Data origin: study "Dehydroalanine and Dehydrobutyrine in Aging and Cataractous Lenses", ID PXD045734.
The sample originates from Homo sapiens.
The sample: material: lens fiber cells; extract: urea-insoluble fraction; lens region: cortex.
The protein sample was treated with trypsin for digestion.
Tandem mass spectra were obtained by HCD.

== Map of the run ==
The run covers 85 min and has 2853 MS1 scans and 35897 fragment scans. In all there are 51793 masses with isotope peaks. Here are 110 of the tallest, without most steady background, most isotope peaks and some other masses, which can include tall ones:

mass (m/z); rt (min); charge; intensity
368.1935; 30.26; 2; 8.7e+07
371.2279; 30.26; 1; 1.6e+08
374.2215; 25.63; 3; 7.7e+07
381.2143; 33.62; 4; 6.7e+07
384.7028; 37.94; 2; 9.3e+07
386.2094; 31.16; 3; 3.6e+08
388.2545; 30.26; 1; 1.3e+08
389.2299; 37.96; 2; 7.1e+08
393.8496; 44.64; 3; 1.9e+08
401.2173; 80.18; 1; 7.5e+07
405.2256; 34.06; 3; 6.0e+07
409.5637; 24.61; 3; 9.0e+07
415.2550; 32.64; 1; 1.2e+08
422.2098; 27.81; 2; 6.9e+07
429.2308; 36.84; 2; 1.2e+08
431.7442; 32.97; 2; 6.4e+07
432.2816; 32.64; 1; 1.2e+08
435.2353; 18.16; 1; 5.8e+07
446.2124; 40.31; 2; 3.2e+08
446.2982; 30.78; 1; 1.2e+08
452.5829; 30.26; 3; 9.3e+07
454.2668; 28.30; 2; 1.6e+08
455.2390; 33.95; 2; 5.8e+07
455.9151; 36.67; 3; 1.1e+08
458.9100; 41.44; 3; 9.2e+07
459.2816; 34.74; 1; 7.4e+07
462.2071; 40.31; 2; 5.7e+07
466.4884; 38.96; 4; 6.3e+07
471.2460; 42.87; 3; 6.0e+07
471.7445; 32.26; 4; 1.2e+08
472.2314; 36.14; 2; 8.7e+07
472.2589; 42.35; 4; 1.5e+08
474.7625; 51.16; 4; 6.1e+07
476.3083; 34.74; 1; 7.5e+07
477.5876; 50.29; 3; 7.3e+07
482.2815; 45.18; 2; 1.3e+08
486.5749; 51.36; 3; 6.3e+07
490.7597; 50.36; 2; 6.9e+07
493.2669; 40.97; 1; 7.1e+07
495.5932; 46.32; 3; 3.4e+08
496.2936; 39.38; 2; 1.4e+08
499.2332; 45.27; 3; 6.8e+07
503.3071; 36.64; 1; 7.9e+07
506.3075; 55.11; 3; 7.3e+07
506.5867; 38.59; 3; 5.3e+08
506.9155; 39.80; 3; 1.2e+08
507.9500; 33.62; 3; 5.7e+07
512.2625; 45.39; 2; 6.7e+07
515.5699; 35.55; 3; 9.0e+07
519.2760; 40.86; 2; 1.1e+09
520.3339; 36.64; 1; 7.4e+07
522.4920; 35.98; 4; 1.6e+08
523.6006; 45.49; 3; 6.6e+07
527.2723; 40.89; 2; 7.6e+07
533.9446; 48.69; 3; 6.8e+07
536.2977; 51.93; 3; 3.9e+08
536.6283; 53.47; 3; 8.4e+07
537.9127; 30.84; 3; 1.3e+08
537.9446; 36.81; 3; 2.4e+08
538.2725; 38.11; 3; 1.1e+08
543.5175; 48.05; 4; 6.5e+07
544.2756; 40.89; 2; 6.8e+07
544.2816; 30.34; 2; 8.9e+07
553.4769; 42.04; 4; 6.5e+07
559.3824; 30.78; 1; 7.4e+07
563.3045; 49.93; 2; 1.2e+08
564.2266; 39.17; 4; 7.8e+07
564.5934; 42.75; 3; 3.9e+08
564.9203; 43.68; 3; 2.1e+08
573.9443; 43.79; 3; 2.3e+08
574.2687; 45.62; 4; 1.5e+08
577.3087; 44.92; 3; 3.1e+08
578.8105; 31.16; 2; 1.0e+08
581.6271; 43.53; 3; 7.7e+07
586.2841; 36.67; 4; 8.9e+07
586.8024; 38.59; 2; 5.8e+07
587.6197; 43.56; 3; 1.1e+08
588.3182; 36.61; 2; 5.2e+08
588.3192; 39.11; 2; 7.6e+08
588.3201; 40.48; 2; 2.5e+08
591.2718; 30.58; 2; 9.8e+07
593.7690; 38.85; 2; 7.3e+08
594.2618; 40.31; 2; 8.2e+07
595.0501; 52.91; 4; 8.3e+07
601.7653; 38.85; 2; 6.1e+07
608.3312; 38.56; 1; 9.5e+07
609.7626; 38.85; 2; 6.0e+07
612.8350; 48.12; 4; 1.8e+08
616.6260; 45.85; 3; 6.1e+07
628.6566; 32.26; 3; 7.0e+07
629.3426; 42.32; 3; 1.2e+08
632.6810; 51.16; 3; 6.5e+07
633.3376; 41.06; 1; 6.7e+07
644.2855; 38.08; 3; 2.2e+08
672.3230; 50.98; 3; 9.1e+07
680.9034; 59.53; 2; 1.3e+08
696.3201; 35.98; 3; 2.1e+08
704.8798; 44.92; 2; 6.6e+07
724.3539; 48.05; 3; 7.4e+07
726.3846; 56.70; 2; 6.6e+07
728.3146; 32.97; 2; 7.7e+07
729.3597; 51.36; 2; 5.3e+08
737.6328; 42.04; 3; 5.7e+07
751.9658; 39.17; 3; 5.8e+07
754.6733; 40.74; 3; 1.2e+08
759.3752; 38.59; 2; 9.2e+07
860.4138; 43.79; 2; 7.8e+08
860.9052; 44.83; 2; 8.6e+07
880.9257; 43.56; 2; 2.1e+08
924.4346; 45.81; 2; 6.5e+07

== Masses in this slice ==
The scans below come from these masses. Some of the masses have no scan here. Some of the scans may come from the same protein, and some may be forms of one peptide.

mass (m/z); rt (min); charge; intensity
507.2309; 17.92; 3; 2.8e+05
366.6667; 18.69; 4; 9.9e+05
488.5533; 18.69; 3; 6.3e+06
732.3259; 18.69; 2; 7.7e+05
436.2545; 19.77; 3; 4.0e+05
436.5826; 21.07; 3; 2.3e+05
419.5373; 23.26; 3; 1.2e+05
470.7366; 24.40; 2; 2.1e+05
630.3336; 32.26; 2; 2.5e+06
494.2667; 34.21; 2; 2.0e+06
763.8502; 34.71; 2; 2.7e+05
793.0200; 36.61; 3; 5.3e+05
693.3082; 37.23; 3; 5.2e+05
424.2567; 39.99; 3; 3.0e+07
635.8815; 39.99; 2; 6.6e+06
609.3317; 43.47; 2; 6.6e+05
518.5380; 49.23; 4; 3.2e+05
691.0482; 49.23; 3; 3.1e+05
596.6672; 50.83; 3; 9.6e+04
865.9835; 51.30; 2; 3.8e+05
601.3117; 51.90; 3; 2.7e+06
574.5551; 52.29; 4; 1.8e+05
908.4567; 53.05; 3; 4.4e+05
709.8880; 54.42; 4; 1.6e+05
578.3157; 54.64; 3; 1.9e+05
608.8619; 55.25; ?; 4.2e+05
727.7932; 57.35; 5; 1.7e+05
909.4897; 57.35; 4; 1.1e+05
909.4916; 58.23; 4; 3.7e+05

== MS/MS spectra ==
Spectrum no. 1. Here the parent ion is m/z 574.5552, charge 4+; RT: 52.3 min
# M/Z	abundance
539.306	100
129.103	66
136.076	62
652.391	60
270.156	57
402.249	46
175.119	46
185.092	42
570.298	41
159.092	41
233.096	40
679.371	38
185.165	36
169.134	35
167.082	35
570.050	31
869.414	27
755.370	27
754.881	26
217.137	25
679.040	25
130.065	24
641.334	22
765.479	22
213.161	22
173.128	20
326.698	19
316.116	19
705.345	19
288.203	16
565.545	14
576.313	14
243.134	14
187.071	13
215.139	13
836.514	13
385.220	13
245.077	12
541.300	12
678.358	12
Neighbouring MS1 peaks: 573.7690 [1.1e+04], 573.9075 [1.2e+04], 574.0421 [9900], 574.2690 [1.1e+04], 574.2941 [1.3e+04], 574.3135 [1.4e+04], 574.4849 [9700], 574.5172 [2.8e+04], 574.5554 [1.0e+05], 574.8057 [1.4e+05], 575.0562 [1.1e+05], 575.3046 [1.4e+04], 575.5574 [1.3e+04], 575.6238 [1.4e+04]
Sequences that fit:
- EMLERLNKEADEALLHNLR picked at isotope +1, 70%
- EMLERLN(+0.98)KEADEALLHNLR, 15%
The extra dalton could be deamidation or an isotope peak.
From: Filensin (BFSP1, Q12934)
Marked peaks (first sequence): 175.12 -> y1 +R; 288.20 -> y2 +L; 402.25 -> y3 +N; 539.31 -> y4 +H; 270.16 -> y4++; 652.39 -> y5 +L; 326.70 -> y5++; 765.48 -> y6 +L; 836.51 -> y7 +A; 576.31 -> y10++ +ADE; 385.22 -> y3-NH3; 755.37 -> b6-NH3; 869.41 -> b7-NH3; 233.10 -> a2; 570.05 -> precursor-NH3++++; 187.07 -> int(AD); 215.14 -> int(LE-CO); 243.13 -> int(LE); 245.08 -> int(DE); 316.12 -> int(EAD); 570.30 -> precursor-NH3++++ iso1

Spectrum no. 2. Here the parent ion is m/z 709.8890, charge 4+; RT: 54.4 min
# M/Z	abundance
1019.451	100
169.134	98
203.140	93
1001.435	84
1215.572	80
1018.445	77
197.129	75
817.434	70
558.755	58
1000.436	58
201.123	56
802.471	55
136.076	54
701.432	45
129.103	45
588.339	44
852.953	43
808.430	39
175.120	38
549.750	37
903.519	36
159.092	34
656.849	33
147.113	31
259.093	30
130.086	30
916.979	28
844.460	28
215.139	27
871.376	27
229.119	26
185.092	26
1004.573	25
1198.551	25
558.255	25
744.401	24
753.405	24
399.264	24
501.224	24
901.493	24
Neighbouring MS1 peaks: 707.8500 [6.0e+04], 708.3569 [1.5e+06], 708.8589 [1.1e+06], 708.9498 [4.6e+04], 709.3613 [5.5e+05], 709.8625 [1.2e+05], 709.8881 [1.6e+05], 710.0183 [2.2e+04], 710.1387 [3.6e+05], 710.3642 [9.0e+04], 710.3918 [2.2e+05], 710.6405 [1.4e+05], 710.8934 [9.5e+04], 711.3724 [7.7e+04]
Sequences that fit:
- EVLSHLQ(+0.98)AQ(+0.98)RVELQAQTTTLEQAIK, 75%
- EVLSHLQ(+0.98)AQRVELQ(+0.98)AQTTTLEQAIK, 5%
Too few site-determining ions to place the modification firmly.
From: Filensin (BFSP1, Q12934)
Marked peaks (first sequence): 147.11 -> y1 +K; 588.34 -> y5; 802.47 -> y7 +TL; 903.52 -> y8 +T; 1004.57 -> y9 +T; 229.12 -> b2 +EV; 808.43 -> b7; 753.41 -> b13++; 817.43 -> b14++ +Q; 852.95 -> b15++ +A; 916.98 -> b16++ +Q; 129.10 -> y1-H2O; 130.09 -> y1-NH3; 744.40 -> b13-H2O++; 201.12 -> a2

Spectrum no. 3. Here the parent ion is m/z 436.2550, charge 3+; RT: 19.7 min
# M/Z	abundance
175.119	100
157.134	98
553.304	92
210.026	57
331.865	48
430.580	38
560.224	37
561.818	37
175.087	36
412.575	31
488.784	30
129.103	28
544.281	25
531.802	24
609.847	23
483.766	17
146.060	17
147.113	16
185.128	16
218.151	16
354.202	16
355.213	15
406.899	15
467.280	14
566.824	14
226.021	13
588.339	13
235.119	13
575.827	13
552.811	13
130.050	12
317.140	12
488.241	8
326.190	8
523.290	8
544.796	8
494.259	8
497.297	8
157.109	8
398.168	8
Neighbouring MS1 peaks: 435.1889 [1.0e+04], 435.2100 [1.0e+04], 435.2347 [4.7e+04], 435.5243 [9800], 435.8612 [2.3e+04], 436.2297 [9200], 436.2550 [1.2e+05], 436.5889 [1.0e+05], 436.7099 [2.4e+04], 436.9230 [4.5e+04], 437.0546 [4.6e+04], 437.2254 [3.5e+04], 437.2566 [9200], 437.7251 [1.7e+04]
Sequences that fit:
- ALEQRHAGLRR, 90%
From: Filensin (BFSP1, Q12934)
Marked peaks: 175.12 -> y1 +R; 355.21 -> y6++; 497.30 -> y8++ +QR; 331.87 -> y8+++; 561.82 -> y9++ +E; 412.58 -> y10+++ +L; 185.13 -> b2 +AL; 566.82 -> b10++; 157.11 -> y1-H2O; 488.78 -> y8-NH3++; 552.81 -> y9-H2O++; 553.30 -> y9-NH3++; 609.85 -> y10-NH3++; 157.13 -> a2; 430.58 -> precursor-NH3+++

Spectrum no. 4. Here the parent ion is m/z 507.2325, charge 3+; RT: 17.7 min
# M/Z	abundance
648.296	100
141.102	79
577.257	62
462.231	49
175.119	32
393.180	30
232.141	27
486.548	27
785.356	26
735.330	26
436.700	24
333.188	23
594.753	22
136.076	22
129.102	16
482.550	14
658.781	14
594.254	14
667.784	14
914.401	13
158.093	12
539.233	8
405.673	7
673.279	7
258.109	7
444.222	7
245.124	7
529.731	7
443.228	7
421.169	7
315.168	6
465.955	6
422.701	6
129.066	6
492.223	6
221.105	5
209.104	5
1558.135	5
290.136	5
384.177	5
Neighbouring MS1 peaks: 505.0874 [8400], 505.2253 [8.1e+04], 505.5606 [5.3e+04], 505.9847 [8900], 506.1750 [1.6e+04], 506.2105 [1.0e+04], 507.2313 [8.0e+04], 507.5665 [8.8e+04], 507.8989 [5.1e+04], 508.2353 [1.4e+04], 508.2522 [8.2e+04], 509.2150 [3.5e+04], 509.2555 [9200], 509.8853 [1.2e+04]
Sequences that fit:
- (+57.02)-KEQYEHADEASR, 65%
- K(+57.02)EQYEHADEASR, 20%
- KE(+57.02)QYEHADEASR, 5%
Too few site-determining ions to place the modification firmly.
From: Filensin (BFSP1, Q12934)
Marked peaks (first sequence): 175.12 -> y1 +R; 333.19 -> y3 +AS; 462.23 -> y4 +E; 577.26 -> y5 +D; 648.30 -> y6 +A; 785.36 -> y7 +H; 393.18 -> y7++; 914.40 -> y8 +E; 539.23 -> y9++ +Y; 667.78 -> y11++ +EQ; 315.17 -> b2 +(+57.02)-KE; 443.23 -> b3 +Q; 735.33 -> b5 +YE; 436.70 -> b6++ +H; 529.73 -> b8++ +AD; 594.25 -> b9++ +E; 673.28 -> b11++ +AS; 158.09 -> y1-NH3; 245.12 -> y2-NH3; 444.22 -> y4-H2O; 384.18 -> y7-H2O++; 594.75 -> y10-NH3++; 658.78 -> y11-H2O++; 209.10 -> int(HA); 258.11 -> int(EQ); 421.17 -> int(EQY); 136.08 -> Imm-Y

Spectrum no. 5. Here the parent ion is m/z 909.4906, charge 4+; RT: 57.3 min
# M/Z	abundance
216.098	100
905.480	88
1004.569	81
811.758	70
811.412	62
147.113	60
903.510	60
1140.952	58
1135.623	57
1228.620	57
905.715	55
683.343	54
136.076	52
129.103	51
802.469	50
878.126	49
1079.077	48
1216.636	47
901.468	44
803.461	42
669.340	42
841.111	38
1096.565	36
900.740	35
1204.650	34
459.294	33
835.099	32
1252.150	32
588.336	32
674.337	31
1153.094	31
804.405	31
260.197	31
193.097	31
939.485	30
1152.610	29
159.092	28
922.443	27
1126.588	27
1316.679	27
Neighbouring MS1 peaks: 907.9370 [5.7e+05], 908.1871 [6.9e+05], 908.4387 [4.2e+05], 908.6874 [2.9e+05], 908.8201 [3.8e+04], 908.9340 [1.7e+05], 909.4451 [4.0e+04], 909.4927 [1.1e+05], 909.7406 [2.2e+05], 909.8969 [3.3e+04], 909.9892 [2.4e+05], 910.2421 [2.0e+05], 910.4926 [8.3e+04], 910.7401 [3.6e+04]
Sequences that fit:
- SQLEEGREVLSHLQ(+0.98)AQRVELQAQTTTLEQAIK, 85%
From: Filensin (BFSP1, Q12934)
Marked peaks: 147.11 -> y1 +K; 260.20 -> y2 +I; 459.29 -> y4 +QA; 588.34 -> y5 +E; 802.47 -> y7 +TL; 903.51 -> y8 +T; 1004.57 -> y9 +T; 1079.08 -> y19++; 1135.62 -> y20++ +L; 216.10 -> b2 +SQ; 1228.62 -> b11; 683.34 -> b12++ +H; 804.41 -> b14++ +LQ(+0.98); 1152.61 -> b20++; 1216.64 -> b21++ +Q; 1252.15 -> b22++ +A; 835.10 -> b22+++; 129.10 -> y1-H2O; 674.34 -> b12-H2O++

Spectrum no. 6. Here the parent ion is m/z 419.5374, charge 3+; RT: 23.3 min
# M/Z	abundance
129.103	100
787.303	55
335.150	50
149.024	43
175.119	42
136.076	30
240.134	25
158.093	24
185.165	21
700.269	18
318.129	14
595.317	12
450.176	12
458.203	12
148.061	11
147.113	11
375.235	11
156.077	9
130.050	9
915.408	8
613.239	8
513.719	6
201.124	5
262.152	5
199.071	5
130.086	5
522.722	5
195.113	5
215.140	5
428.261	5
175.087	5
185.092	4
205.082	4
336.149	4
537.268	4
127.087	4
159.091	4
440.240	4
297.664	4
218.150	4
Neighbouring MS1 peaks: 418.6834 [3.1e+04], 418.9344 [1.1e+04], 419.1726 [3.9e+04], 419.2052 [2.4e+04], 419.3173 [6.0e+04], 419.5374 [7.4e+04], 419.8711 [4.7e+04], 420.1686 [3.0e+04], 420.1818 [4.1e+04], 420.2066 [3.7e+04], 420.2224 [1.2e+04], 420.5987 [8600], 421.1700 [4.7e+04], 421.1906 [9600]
Sequences that fit:
- VLEKSSYDC(+57.02)R, 99%
From: Filensin (BFSP1, Q12934)
Marked peaks: 175.12 -> y1 +R; 335.15 -> y2 +C(+57.02); 450.18 -> y3 +D; 613.24 -> y4 +Y; 700.27 -> y5 +S; 787.30 -> y6 +S; 458.20 -> y7++ +K; 522.72 -> y8++ +E; 158.09 -> y1-NH3; 513.72 -> y8-H2O++; 185.17 -> a2; 136.08 -> Imm-Y

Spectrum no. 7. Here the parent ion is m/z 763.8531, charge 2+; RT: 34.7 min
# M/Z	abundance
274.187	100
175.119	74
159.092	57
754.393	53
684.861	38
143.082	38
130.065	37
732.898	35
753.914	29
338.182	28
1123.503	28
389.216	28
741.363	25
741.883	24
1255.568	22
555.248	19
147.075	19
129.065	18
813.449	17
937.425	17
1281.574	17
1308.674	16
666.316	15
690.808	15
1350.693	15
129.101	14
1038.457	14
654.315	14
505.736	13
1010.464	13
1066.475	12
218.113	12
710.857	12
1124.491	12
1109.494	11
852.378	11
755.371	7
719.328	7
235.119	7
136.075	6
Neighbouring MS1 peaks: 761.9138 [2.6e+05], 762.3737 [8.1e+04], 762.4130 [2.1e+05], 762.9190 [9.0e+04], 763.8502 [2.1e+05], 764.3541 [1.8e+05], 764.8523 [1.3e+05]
Sequences that fit:
- AAEPERPADEGWAGA, 99%
From: Filensin (BFSP1, Q12934)
Marked peaks: 147.08 -> y2 +GA; 218.11 -> y3 +A; 1255.57 -> y12; 143.08 -> b2 +AA; 654.32 -> b6; 937.43 -> b9 +PAD; 1066.48 -> b10 +E; 1123.50 -> b11 +G; 690.81 -> b13++ +WA; 719.33 -> b14++ +G; 129.07 -> y2-H2O; 666.32 -> int(PERPAD); 159.09 -> Imm-W

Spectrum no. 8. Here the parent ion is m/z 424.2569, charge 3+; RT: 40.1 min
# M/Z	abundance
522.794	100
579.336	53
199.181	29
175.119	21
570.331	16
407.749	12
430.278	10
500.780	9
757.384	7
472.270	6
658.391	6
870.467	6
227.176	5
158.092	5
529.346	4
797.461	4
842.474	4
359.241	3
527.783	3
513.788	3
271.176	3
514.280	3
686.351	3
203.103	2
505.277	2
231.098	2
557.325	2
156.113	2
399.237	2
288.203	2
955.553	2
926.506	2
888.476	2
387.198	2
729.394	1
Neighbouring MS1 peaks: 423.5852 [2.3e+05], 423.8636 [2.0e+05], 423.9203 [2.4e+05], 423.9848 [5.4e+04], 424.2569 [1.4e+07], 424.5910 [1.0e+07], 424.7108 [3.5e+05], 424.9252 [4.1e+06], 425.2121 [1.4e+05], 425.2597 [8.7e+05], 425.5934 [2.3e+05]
Sequences that fit:
- LLTEREVAALR, 99%
From: Filensin (BFSP1, Q12934)
Marked peaks: 175.12 -> y1 +R; 288.20 -> y2 +L; 359.24 -> y3 +A; 430.28 -> y4 +A; 529.35 -> y5 +V; 658.39 -> y6 +E; 407.75 -> y7++ +R; 472.27 -> y8++ +E; 522.79 -> y9++ +T; 579.34 -> y10++ +L; 227.18 -> b2 +LL; 158.09 -> y1-NH3; 271.18 -> y2-NH3; 797.46 -> y7-NH3; 399.24 -> y7-NH3++; 926.51 -> y8-NH3; 513.79 -> y9-H2O++; 514.28 -> y9-NH3++; 570.33 -> y10-H2O++; 199.18 -> a2; 203.10 -> int(TE-CO); 231.10 -> int(TE); 387.20 -> int(TER)

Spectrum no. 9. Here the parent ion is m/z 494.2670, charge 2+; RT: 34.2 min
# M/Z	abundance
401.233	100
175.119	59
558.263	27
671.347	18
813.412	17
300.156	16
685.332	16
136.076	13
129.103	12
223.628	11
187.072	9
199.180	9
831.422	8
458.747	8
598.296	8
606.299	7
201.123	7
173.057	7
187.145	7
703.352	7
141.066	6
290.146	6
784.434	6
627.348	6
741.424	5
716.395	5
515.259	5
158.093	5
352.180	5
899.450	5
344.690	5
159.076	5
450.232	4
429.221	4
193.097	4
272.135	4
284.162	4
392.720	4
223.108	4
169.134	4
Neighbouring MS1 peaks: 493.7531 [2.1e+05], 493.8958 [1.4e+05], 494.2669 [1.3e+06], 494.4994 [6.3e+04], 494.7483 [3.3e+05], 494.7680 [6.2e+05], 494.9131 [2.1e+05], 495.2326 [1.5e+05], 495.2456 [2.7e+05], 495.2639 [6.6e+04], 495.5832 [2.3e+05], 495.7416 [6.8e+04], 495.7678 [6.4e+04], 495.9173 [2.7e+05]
Sequences that fit:
- ADLIERDR, 99%
From: Aldehyde dehydrogenase 1A1 (ALDH1A1, P00352) (or a close relative)
Marked peaks: 175.12 -> y1 +R; 290.15 -> y2 +D; 344.69 -> y5++ +IER; 401.23 -> y6++ +L; 458.75 -> y7++ +D; 187.07 -> b2 +AD; 300.16 -> b3 +L; 813.41 -> b7; 158.09 -> y1-NH3; 272.14 -> y2-H2O; 429.22 -> y3-NH3; 558.26 -> y4-NH3; 671.35 -> y5-NH3; 784.43 -> y6-NH3; 392.72 -> y6-NH3++; 450.23 -> y7-NH3++; 159.08 -> a2

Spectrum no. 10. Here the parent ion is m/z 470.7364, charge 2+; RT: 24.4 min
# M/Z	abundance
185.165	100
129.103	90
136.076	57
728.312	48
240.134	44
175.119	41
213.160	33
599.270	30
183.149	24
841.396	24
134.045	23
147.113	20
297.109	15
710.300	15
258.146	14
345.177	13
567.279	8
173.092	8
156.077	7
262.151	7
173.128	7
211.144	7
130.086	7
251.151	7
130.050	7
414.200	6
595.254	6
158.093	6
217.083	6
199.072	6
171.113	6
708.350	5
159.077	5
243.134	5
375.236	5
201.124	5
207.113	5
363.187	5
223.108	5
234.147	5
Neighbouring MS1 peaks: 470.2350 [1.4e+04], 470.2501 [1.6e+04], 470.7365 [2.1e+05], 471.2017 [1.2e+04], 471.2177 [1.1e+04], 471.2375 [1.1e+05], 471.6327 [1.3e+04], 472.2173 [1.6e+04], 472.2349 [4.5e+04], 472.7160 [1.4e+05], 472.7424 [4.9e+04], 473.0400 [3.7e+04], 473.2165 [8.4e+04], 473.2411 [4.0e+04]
Sequences that fit:
- VLEKSSYD, 99%
From: Filensin (BFSP1, Q12934)
Marked peaks: 134.05 -> y1 +D; 297.11 -> y2 +Y; 599.27 -> y5 +KSS; 728.31 -> y6 +E; 841.40 -> y7 +L; 213.16 -> b2 +VL; 710.30 -> y6-H2O; 185.17 -> a2; 240.13 -> int(EK-H2O); 243.13 -> int(LE); 258.15 -> int(EK); 345.18 -> int(EKS); 136.08 -> Imm-Y

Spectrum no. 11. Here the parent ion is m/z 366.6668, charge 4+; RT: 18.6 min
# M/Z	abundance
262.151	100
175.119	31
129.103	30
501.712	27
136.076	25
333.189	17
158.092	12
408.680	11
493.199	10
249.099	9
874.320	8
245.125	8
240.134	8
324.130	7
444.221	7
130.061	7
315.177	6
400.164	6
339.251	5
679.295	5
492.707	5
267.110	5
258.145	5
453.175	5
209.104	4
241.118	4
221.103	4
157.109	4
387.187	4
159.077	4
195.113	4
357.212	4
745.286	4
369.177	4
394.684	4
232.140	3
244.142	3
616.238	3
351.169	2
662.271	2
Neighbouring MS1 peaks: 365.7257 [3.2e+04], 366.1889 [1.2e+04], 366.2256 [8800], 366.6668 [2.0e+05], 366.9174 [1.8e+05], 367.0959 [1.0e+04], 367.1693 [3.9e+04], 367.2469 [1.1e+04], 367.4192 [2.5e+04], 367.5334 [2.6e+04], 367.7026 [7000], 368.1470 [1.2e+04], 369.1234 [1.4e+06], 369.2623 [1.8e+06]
Sequences that fit:
- KEQ(+0.98)YEHADEASR, 99%
From: Filensin (BFSP1, Q12934)
Marked peaks: 175.12 -> y1 +R; 262.15 -> y2 +S; 333.19 -> y3 +A; 258.15 -> b2 +KE; 387.19 -> b3 +Q(+0.98); 679.30 -> b5 +YE; 408.68 -> b6++ +H; 501.71 -> b8++ +AD; 157.11 -> y1-H2O; 158.09 -> y1-NH3; 244.14 -> y2-H2O; 245.13 -> y2-NH3; 315.18 -> y3-H2O; 444.22 -> y4-H2O; 240.13 -> b2-H2O; 241.12 -> b2-NH3; 369.18 -> b3-H2O; 662.27 -> b5-NH3; 400.16 -> b6-NH3++; 492.71 -> b8-H2O++; 493.20 -> b8-NH3++; 159.08 -> int(AS); 209.10 -> int(HA); 249.10 -> int(EH-H2O); 267.11 -> int(EH); 324.13 -> int(HAD); 453.18 -> int(EHAD); 136.08 -> Imm-Y

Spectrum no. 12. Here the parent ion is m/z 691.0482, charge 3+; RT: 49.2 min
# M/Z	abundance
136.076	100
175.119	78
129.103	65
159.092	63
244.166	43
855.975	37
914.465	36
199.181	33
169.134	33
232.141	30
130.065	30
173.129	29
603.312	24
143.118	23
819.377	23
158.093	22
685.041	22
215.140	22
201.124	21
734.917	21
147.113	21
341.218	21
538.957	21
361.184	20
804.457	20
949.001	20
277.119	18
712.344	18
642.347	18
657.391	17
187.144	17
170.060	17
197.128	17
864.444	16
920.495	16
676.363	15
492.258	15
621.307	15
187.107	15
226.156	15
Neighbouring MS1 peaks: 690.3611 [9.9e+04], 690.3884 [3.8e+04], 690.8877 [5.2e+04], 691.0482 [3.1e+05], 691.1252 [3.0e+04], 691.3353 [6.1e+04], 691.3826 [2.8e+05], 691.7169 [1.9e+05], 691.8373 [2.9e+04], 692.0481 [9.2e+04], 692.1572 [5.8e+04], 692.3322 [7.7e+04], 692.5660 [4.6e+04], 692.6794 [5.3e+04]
Sequences that fit:
- LLTEREVAALRSQ(+0.98)LEEGR, 70%
From: Filensin (BFSP1, Q12934), if the peptide is right
Marked peaks: 175.12 -> y1 +R; 232.14 -> y2 +G; 361.18 -> y3 +E; 603.31 -> y5 +LE; 734.92 -> b13++; 855.98 -> b15++ +LE; 920.50 -> b16++ +E; 949.00 -> b17++ +G; 158.09 -> y1-NH3; 914.47 -> y16-NH3++; 199.18 -> a2; 685.04 -> precursor-H2O+++

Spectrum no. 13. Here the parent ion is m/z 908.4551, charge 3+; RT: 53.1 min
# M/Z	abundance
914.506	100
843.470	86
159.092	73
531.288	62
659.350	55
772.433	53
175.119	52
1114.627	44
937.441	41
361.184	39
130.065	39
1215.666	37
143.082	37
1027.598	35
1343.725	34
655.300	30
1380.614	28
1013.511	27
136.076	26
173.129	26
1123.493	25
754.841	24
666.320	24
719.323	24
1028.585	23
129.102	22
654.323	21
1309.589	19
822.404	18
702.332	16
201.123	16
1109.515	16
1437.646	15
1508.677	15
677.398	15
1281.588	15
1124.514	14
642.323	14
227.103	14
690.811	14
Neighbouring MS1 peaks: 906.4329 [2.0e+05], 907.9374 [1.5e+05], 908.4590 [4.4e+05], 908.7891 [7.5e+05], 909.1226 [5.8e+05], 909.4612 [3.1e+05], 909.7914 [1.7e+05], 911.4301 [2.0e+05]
Against scan 7, the neutral mass is about 1196.65 Da heavier. Shared peaks include scan 7's b2, b6, b9, b11, b13++ and b14++. Shifted by that mass: scan 7's y2 to 1343.73 (y14 here).
Sequences that fit:
- AAEPERPADEGWAGATSLAALQGLGER, 99%
From: Filensin (BFSP1, Q12934)
Marked peaks: 175.12 -> y1 +R; 361.18 -> y3 +GE; 531.29 -> y5 +GL; 659.35 -> y6 +Q; 772.43 -> y7 +L; 843.47 -> y8 +A; 914.51 -> y9 +A; 1027.60 -> y10 +L; 1114.63 -> y11 +S; 1215.67 -> y12 +T; 1343.73 -> y14 +GA; 143.08 -> b2 +AA; 654.32 -> b6; 822.40 -> b8 +PA; 937.44 -> b9 +D; 1123.49 -> b11 +EG; 1309.59 -> b12 +W; 655.30 -> b12++; 1380.61 -> b13 +A; 690.81 -> b13++; 1437.65 -> b14 +G; 719.32 -> b14++; 1508.68 -> b15 +A; 754.84 -> b15++; 642.32 -> y6-NH3; 1281.59 -> a12; 173.13 -> int(SL-CO); 201.12 -> int(SL); 227.10 -> int(EP); 666.32 -> int(PERPAD); 159.09 -> Imm-W

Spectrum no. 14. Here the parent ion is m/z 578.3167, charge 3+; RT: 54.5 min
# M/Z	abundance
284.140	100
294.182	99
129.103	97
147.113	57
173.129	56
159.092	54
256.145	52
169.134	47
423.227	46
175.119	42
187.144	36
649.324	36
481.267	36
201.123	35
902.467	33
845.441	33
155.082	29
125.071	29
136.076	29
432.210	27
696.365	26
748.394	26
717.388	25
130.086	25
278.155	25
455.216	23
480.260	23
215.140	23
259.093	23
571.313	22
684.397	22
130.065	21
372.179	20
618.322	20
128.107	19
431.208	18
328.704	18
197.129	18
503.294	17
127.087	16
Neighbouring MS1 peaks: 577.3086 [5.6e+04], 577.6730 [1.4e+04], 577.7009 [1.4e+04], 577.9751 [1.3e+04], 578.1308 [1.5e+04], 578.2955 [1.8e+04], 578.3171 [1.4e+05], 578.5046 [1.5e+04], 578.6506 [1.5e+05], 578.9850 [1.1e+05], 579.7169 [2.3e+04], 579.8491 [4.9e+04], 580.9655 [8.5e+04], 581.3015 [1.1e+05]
Sequences that fit:
- IAKEEIFGPVQ(+0.98)Q(+0.98)IMK, 98%
From: Aldehyde dehydrogenase 1A1 (ALDH1A1, P00352)
Marked peaks: 147.11 -> y1 +K; 278.16 -> y2 +M; 649.32 -> y5 +Q(+0.98)Q(+0.98)I; 748.39 -> y6 +V; 845.44 -> y7 +P; 423.23 -> y7++; 902.47 -> y8 +G; 571.31 -> b5; 684.40 -> b6 +I; 129.10 -> y1-H2O; 130.09 -> y1-NH3; 372.18 -> int(EEI); 455.22 -> int(PVQ(+0.98)Q(+0.98))

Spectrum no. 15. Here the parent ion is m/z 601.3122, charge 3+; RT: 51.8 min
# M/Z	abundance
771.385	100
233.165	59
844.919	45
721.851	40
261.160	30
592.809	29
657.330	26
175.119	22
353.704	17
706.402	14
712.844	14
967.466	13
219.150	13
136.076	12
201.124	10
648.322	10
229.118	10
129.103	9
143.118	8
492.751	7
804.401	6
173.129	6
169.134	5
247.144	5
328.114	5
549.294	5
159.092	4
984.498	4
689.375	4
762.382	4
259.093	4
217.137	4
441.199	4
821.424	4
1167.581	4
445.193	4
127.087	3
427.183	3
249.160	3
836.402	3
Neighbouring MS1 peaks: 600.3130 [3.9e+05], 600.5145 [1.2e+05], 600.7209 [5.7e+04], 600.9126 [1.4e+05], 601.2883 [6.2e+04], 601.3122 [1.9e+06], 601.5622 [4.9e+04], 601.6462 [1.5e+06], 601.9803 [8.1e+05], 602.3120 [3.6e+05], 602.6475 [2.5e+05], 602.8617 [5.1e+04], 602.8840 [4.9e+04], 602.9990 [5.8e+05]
Sequences that fit:
- IFVEESIYDEFVRR, 99%
From: Aldehyde dehydrogenase 1A1 (ALDH1A1, P00352)
Marked peaks: 175.12 -> y1 +R; 706.40 -> y5; 353.70 -> y5++; 821.42 -> y6 +D; 984.50 -> y7 +Y; 492.75 -> y7++; 549.29 -> y8++ +I; 592.81 -> y9++ +S; 657.33 -> y10++ +E; 721.85 -> y11++ +E; 771.39 -> y12++ +V; 844.92 -> y13++ +F; 261.16 -> b2 +IF; 689.38 -> y5-NH3; 804.40 -> y6-NH3; 967.47 -> y7-NH3; 1167.58 -> y9-NH3; 648.32 -> y10-H2O++; 712.84 -> y11-H2O++; 762.38 -> y12-H2O++; 836.40 -> y13-NH3++; 233.17 -> a2; 173.13 -> int(SI-CO); 201.12 -> int(SI); 219.15 -> int(FV-CO); 229.12 -> int(VE); 247.14 -> int(FV); 259.09 -> int(EE); 445.19 -> int(VEES); 136.08 -> Imm-Y

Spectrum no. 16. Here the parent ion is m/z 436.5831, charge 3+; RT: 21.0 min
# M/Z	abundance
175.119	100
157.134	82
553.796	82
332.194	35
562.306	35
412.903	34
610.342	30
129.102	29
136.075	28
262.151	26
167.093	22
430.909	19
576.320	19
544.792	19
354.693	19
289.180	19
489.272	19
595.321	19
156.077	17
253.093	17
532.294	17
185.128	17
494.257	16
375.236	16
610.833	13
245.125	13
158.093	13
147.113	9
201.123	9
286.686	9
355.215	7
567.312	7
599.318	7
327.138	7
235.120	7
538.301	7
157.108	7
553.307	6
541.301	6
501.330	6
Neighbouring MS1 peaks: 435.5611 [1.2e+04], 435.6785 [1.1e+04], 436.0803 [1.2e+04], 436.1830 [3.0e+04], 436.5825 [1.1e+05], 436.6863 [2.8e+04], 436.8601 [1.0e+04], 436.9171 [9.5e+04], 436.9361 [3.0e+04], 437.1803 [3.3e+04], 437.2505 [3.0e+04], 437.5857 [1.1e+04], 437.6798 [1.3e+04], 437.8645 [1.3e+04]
Relative to scan 3, the neutral mass is about 0.98 Da heavier. Recurring here: scan 3's b2, y1 and y6++. Shifted by that mass, divided by the ion's charge: that scan's b10++ to 567.31, y8+++ to 332.19, y9++ to 562.31, y10+++ to 412.90.
Sequences that fit:
- ALEQ(+0.98)RHAGLRR, 95%
From: Filensin (BFSP1, Q12934)
Marked peaks: 175.12 -> y1 +R; 501.33 -> y4 +GLR; 286.69 -> y5++ +A; 355.22 -> y6++ +H; 332.19 -> y8+++ +Q(+0.98)R; 562.31 -> y9++ +E; 412.90 -> y10+++ +L; 185.13 -> b2 +AL; 599.32 -> b5 +EQ(+0.98)R; 567.31 -> b10++; 157.11 -> y1-H2O; 158.09 -> y1-NH3; 489.27 -> y8-NH3++; 553.31 -> y9-H2O++; 553.80 -> y9-NH3++; 610.34 -> y10-NH3++; 157.13 -> a2; 430.91 -> precursor-NH3+++

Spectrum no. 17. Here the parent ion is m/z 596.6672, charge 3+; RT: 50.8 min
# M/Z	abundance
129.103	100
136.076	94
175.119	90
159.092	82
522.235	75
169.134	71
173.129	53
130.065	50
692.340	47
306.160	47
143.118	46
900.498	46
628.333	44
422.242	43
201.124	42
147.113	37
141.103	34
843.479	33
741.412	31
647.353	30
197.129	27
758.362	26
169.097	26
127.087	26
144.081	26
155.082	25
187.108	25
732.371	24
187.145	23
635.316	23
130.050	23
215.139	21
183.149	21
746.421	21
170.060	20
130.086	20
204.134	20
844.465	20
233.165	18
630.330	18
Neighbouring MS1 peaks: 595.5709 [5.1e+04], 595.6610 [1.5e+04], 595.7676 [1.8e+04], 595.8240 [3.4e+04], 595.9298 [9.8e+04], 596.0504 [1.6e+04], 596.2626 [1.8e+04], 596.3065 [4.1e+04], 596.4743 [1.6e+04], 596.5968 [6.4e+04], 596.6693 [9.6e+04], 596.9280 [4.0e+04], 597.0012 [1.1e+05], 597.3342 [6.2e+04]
Sequences that fit:
- (+57.02)-IAKEEIFGPVQQIMK, 40%
- IAK(+57.02)EEIFGPVQQIMK, 20%
- IAKEE(+57.02)IFGPVQQIMK, 5%
- IAKE(+57.02)EIFGPVQQIMK, 5%
Too few site-determining ions to place the modification firmly.
From: Aldehyde dehydrogenase 1A1 (ALDH1A1, P00352), if the peptide is right
Marked peaks (first sequence): 147.11 -> y1 +K; 647.35 -> y5; 746.42 -> y6 +V; 843.48 -> y7 +P; 422.24 -> y7++; 900.50 -> y8 +G; 628.33 -> b5; 741.41 -> b6 +I; 129.10 -> y1-H2O; 130.09 -> y1-NH3; 630.33 -> y5-NH3; 306.16 -> b5-NH3++; 143.12 -> a1

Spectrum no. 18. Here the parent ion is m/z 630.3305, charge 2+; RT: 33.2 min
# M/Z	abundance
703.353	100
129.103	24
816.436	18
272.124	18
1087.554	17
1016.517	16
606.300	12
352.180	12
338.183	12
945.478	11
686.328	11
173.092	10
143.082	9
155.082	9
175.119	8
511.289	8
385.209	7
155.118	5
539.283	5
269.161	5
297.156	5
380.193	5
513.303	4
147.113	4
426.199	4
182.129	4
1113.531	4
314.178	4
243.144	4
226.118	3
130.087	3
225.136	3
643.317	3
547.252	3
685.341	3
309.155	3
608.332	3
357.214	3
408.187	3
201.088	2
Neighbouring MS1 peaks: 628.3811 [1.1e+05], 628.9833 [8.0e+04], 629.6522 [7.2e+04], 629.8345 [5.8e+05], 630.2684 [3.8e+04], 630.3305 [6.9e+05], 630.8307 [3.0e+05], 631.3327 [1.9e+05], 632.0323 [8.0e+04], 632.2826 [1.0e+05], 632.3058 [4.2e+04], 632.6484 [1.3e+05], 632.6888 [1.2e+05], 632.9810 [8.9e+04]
Sequences that fit:
- EKQGLERENR picked at isotope +1, 40%
- ATASGVM(+15.99)SAPPVR, 15%
Another sequence also explains some of the peaks.
From: Coiled-coil domain-containing protein 102B (CCDC102B, Q68D86), if the peptide is right
Marked peaks (first sequence): 175.12 -> y1 +R; 703.35 -> y5; 352.18 -> y5++; 816.44 -> y6 +L; 686.33 -> y5-NH3; 426.20 -> b4-NH3; 539.28 -> b5-NH3

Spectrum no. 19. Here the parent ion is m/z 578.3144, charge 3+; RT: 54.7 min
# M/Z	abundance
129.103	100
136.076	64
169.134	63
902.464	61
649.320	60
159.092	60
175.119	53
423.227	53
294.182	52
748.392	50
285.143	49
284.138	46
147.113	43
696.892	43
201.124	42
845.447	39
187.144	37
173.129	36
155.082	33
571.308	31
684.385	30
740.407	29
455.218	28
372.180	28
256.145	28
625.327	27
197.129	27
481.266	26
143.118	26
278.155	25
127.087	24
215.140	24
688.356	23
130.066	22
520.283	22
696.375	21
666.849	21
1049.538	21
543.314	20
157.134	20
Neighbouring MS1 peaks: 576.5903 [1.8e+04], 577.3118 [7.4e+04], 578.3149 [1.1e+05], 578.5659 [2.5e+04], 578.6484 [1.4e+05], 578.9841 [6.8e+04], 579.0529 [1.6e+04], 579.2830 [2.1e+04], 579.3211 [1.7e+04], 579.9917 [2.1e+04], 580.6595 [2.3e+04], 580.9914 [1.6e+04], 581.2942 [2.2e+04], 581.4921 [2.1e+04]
The same precursor as scan 14 and at about the same time. The peaks in common include that scan's b6, y1, y2, y5, y6, y7, y7++ and y8.
Sequences that fit:
- IAKEEIFGPVQ(+0.98)Q(+0.98)IMK, 99%
From: Aldehyde dehydrogenase 1A1 (ALDH1A1, P00352)
Marked peaks: 147.11 -> y1 +K; 278.16 -> y2 +M; 520.28 -> y4 +Q(+0.98)I; 649.32 -> y5 +Q(+0.98); 748.39 -> y6 +V; 845.45 -> y7 +P; 423.23 -> y7++; 902.46 -> y8 +G; 1049.54 -> y9 +F; 571.31 -> b5; 684.39 -> b6 +I; 129.10 -> y1-H2O; 157.13 -> a2; 543.31 -> a5; 372.18 -> int(EEI); 455.22 -> int(PVQ(+0.98)Q(+0.98))

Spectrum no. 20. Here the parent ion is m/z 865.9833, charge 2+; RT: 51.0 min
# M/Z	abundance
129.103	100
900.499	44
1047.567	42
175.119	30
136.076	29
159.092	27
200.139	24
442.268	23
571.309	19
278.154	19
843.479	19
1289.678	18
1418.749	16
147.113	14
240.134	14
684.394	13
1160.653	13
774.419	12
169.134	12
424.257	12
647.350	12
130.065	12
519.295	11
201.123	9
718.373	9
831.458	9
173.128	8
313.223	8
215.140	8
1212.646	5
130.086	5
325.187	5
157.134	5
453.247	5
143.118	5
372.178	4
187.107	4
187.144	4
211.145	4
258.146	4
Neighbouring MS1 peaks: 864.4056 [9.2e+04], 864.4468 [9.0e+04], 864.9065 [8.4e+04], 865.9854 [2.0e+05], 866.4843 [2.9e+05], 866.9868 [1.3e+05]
Compared with scan 19, this peptide measures about 1.97 Da lighter. Shared peaks include that scan's b5, b6, y1 and y2. Moved by the same mass: that scan's y5 to 647.35, y7 to 843.48, y8 to 900.50, y9 to 1047.57.
Sequences that fit:
- IAKEEIFGPVQQIMK, 99%
From: Aldehyde dehydrogenase 1A1 (ALDH1A1, P00352)
Marked peaks: 147.11 -> y1 +K; 278.15 -> y2 +M; 519.30 -> y4 +QI; 647.35 -> y5 +Q; 843.48 -> y7 +PV; 900.50 -> y8 +G; 1047.57 -> y9 +F; 1160.65 -> y10 +I; 1289.68 -> y11 +E; 1418.75 -> y12 +E; 313.22 -> b3 +IAK; 442.27 -> b4 +E; 571.31 -> b5 +E; 684.39 -> b6 +I; 831.46 -> b7 +F; 1212.65 -> b11; 129.10 -> y1-H2O; 130.09 -> y1-NH3; 424.26 -> b4-H2O; 157.13 -> a2; 200.14 -> int(AK); 240.13 -> int(KE-H2O); 258.15 -> int(KE); 325.19 -> int(PVQ); 372.18 -> int(EEI); 453.25 -> int(PVQQ)

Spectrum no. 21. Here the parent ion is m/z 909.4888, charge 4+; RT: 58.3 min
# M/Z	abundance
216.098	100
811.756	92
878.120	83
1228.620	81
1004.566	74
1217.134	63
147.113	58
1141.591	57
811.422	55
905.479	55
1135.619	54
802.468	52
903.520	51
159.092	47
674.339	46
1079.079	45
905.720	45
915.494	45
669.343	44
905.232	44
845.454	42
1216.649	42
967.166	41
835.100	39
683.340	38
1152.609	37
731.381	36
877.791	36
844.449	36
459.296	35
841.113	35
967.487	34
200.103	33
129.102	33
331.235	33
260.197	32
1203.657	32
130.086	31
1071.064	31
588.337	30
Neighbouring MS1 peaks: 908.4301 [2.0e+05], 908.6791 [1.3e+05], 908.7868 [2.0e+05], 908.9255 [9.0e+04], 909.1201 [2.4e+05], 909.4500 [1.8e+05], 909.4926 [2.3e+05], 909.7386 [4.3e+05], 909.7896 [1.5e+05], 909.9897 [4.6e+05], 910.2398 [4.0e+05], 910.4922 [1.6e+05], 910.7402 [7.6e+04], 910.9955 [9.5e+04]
Sequences that fit:
- SQLEEGREVLSHLQ(+0.98)AQRVELQAQTTTLEQAIK, 45%
- SQLEEGREVLSHLQAQ(+0.98)RVELQAQTTTLEQAIK, 40%
- SQLEEGREVLSHLQAQRVELQ(+0.98)AQTTTLEQAIK, 5%
Too few site-determining ions to place the modification firmly.
From: Filensin (BFSP1, Q12934)
Marked peaks (first sequence): 147.11 -> y1 +K; 260.20 -> y2 +I; 331.24 -> y3 +A; 459.30 -> y4 +Q; 588.34 -> y5 +E; 802.47 -> y7 +TL; 903.52 -> y8 +T; 1004.57 -> y9 +T; 1203.66 -> y11 +AQ; 1079.08 -> y19++; 1135.62 -> y20++ +L; 216.10 -> b2 +SQ; 1141.59 -> b10; 1228.62 -> b11 +S; 683.34 -> b12++ +H; 1152.61 -> b20++; 1216.65 -> b21++ +Q; 811.42 -> b21+++; 835.10 -> b22+++ +A; 877.79 -> b23+++ +Q; 129.10 -> y1-H2O; 130.09 -> y1-NH3; 674.34 -> b12-H2O++; 731.38 -> b13-NH3++; 905.23 -> precursor-NH3++++; 200.10 -> int(AQ); 811.76 -> b21+++ iso1; 878.12 -> b23+++ iso1; 905.48 -> precursor-NH3++++ iso1

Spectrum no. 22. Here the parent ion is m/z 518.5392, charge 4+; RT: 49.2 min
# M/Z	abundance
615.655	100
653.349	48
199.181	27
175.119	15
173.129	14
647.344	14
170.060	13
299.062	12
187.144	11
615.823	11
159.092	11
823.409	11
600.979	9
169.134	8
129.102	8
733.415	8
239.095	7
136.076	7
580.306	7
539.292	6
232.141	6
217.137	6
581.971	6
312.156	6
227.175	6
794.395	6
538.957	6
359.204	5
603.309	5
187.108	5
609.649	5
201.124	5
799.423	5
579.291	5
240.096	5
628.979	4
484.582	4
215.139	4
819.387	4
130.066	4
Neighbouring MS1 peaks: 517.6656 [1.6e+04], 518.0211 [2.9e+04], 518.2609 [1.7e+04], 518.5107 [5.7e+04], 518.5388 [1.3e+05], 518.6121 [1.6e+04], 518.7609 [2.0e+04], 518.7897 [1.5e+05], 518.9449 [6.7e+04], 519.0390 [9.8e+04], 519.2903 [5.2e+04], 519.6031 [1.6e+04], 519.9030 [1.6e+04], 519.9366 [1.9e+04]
Sequences that fit:
- LLTEREVAALRSQ(+0.98)LEEGR, 95%
From: Filensin (BFSP1, Q12934)
Marked peaks: 175.12 -> y1 +R; 232.14 -> y2 +G; 603.31 -> y5 +LEE; 819.39 -> y7 +SQ(+0.98); 580.31 -> y10++ +ALR; 615.82 -> y11++ +A; 538.96 -> y14+++ +REV; 581.97 -> y15+++ +E; 615.66 -> y16+++ +T; 653.35 -> y17+++ +L; 227.18 -> b2 +LL; 799.42 -> y14-NH3++; 199.18 -> a2; 187.14 -> int(LT-CO); 215.14 -> int(LT); 539.29 -> y14+++ iso1

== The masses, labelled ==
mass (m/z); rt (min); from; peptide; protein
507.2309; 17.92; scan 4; (+57.02)-KEQYEHADEASR (site uncertain); BFSP1
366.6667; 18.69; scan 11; KEQ(+0.98)YEHADEASR; BFSP1
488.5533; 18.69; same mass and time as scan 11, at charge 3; KEQ(+0.98)YEHADEASR; BFSP1
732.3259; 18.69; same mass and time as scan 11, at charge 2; KEQ(+0.98)YEHADEASR; BFSP1
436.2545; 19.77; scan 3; ALEQRHAGLRR; BFSP1
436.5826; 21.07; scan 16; ALEQ(+0.98)RHAGLRR; BFSP1
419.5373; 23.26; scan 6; VLEKSSYDC(+57.02)R; BFSP1
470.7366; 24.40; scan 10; VLEKSSYD; BFSP1
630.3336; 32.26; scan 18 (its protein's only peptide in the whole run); EKQGLERENR picked at isotope +1 (only a guess); CCDC102B, if the peptide is right (rests on one peptide)
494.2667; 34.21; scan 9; ADLIERDR; ALDH1A1 (or a close relative)
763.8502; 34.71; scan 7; AAEPERPADEGWAGA; BFSP1
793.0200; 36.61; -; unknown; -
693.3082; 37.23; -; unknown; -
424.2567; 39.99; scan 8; LLTEREVAALR; BFSP1
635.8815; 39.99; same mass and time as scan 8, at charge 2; LLTEREVAALR; BFSP1
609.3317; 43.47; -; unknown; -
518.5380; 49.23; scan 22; LLTEREVAALRSQ(+0.98)LEEGR; BFSP1
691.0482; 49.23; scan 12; LLTEREVAALRSQ(+0.98)LEEGR (uncertain); BFSP1, if the peptide is right
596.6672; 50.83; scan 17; (+57.02)-IAKEEIFGPVQQIMK (only a guess); ALDH1A1, if the peptide is right
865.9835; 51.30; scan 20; IAKEEIFGPVQQIMK; ALDH1A1
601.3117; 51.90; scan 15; IFVEESIYDEFVRR; ALDH1A1
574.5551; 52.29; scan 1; EMLERLNKEADEALLHNLR picked at isotope +1 (uncertain); BFSP1
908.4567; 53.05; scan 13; AAEPERPADEGWAGATSLAALQGLGER; BFSP1
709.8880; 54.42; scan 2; EVLSHLQ(+0.98)AQ(+0.98)RVELQAQTTTLEQAIK (site uncertain); BFSP1
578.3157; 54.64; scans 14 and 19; IAKEEIFGPVQ(+0.98)Q(+0.98)IMK; ALDH1A1
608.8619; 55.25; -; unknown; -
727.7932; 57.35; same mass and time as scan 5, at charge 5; SQLEEGREVLSHLQ(+0.98)AQRVELQAQTTTLEQAIK; BFSP1
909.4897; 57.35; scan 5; SQLEEGREVLSHLQ(+0.98)AQRVELQAQTTTLEQAIK; BFSP1
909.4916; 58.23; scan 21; SQLEEGREVLSHLQ(+0.98)AQRVELQAQTTTLEQAIK (site uncertain); BFSP1

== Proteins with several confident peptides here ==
- Scans 1, 2, 3, 4, 5, 6, 7, 8, 10, 11, 13, 16, 21 and 22: 11 peptides of Filensin (BFSP1, Q12934). These scans cover residues 12-50, 60-70, 139-157, 212-254 and 284-293 of its 665 residues. Scan 12 may belong here too.
- Scans 9, 14, 15, 19 and 20: 3 peptides of Aldehyde dehydrogenase 1A1 (ALDH1A1, P00352). These scans cover residues 93-100, 309-322 and 396-410 of its 501 residues. 1 of the peptides could also come from a close relative. Scan 17 may belong here too.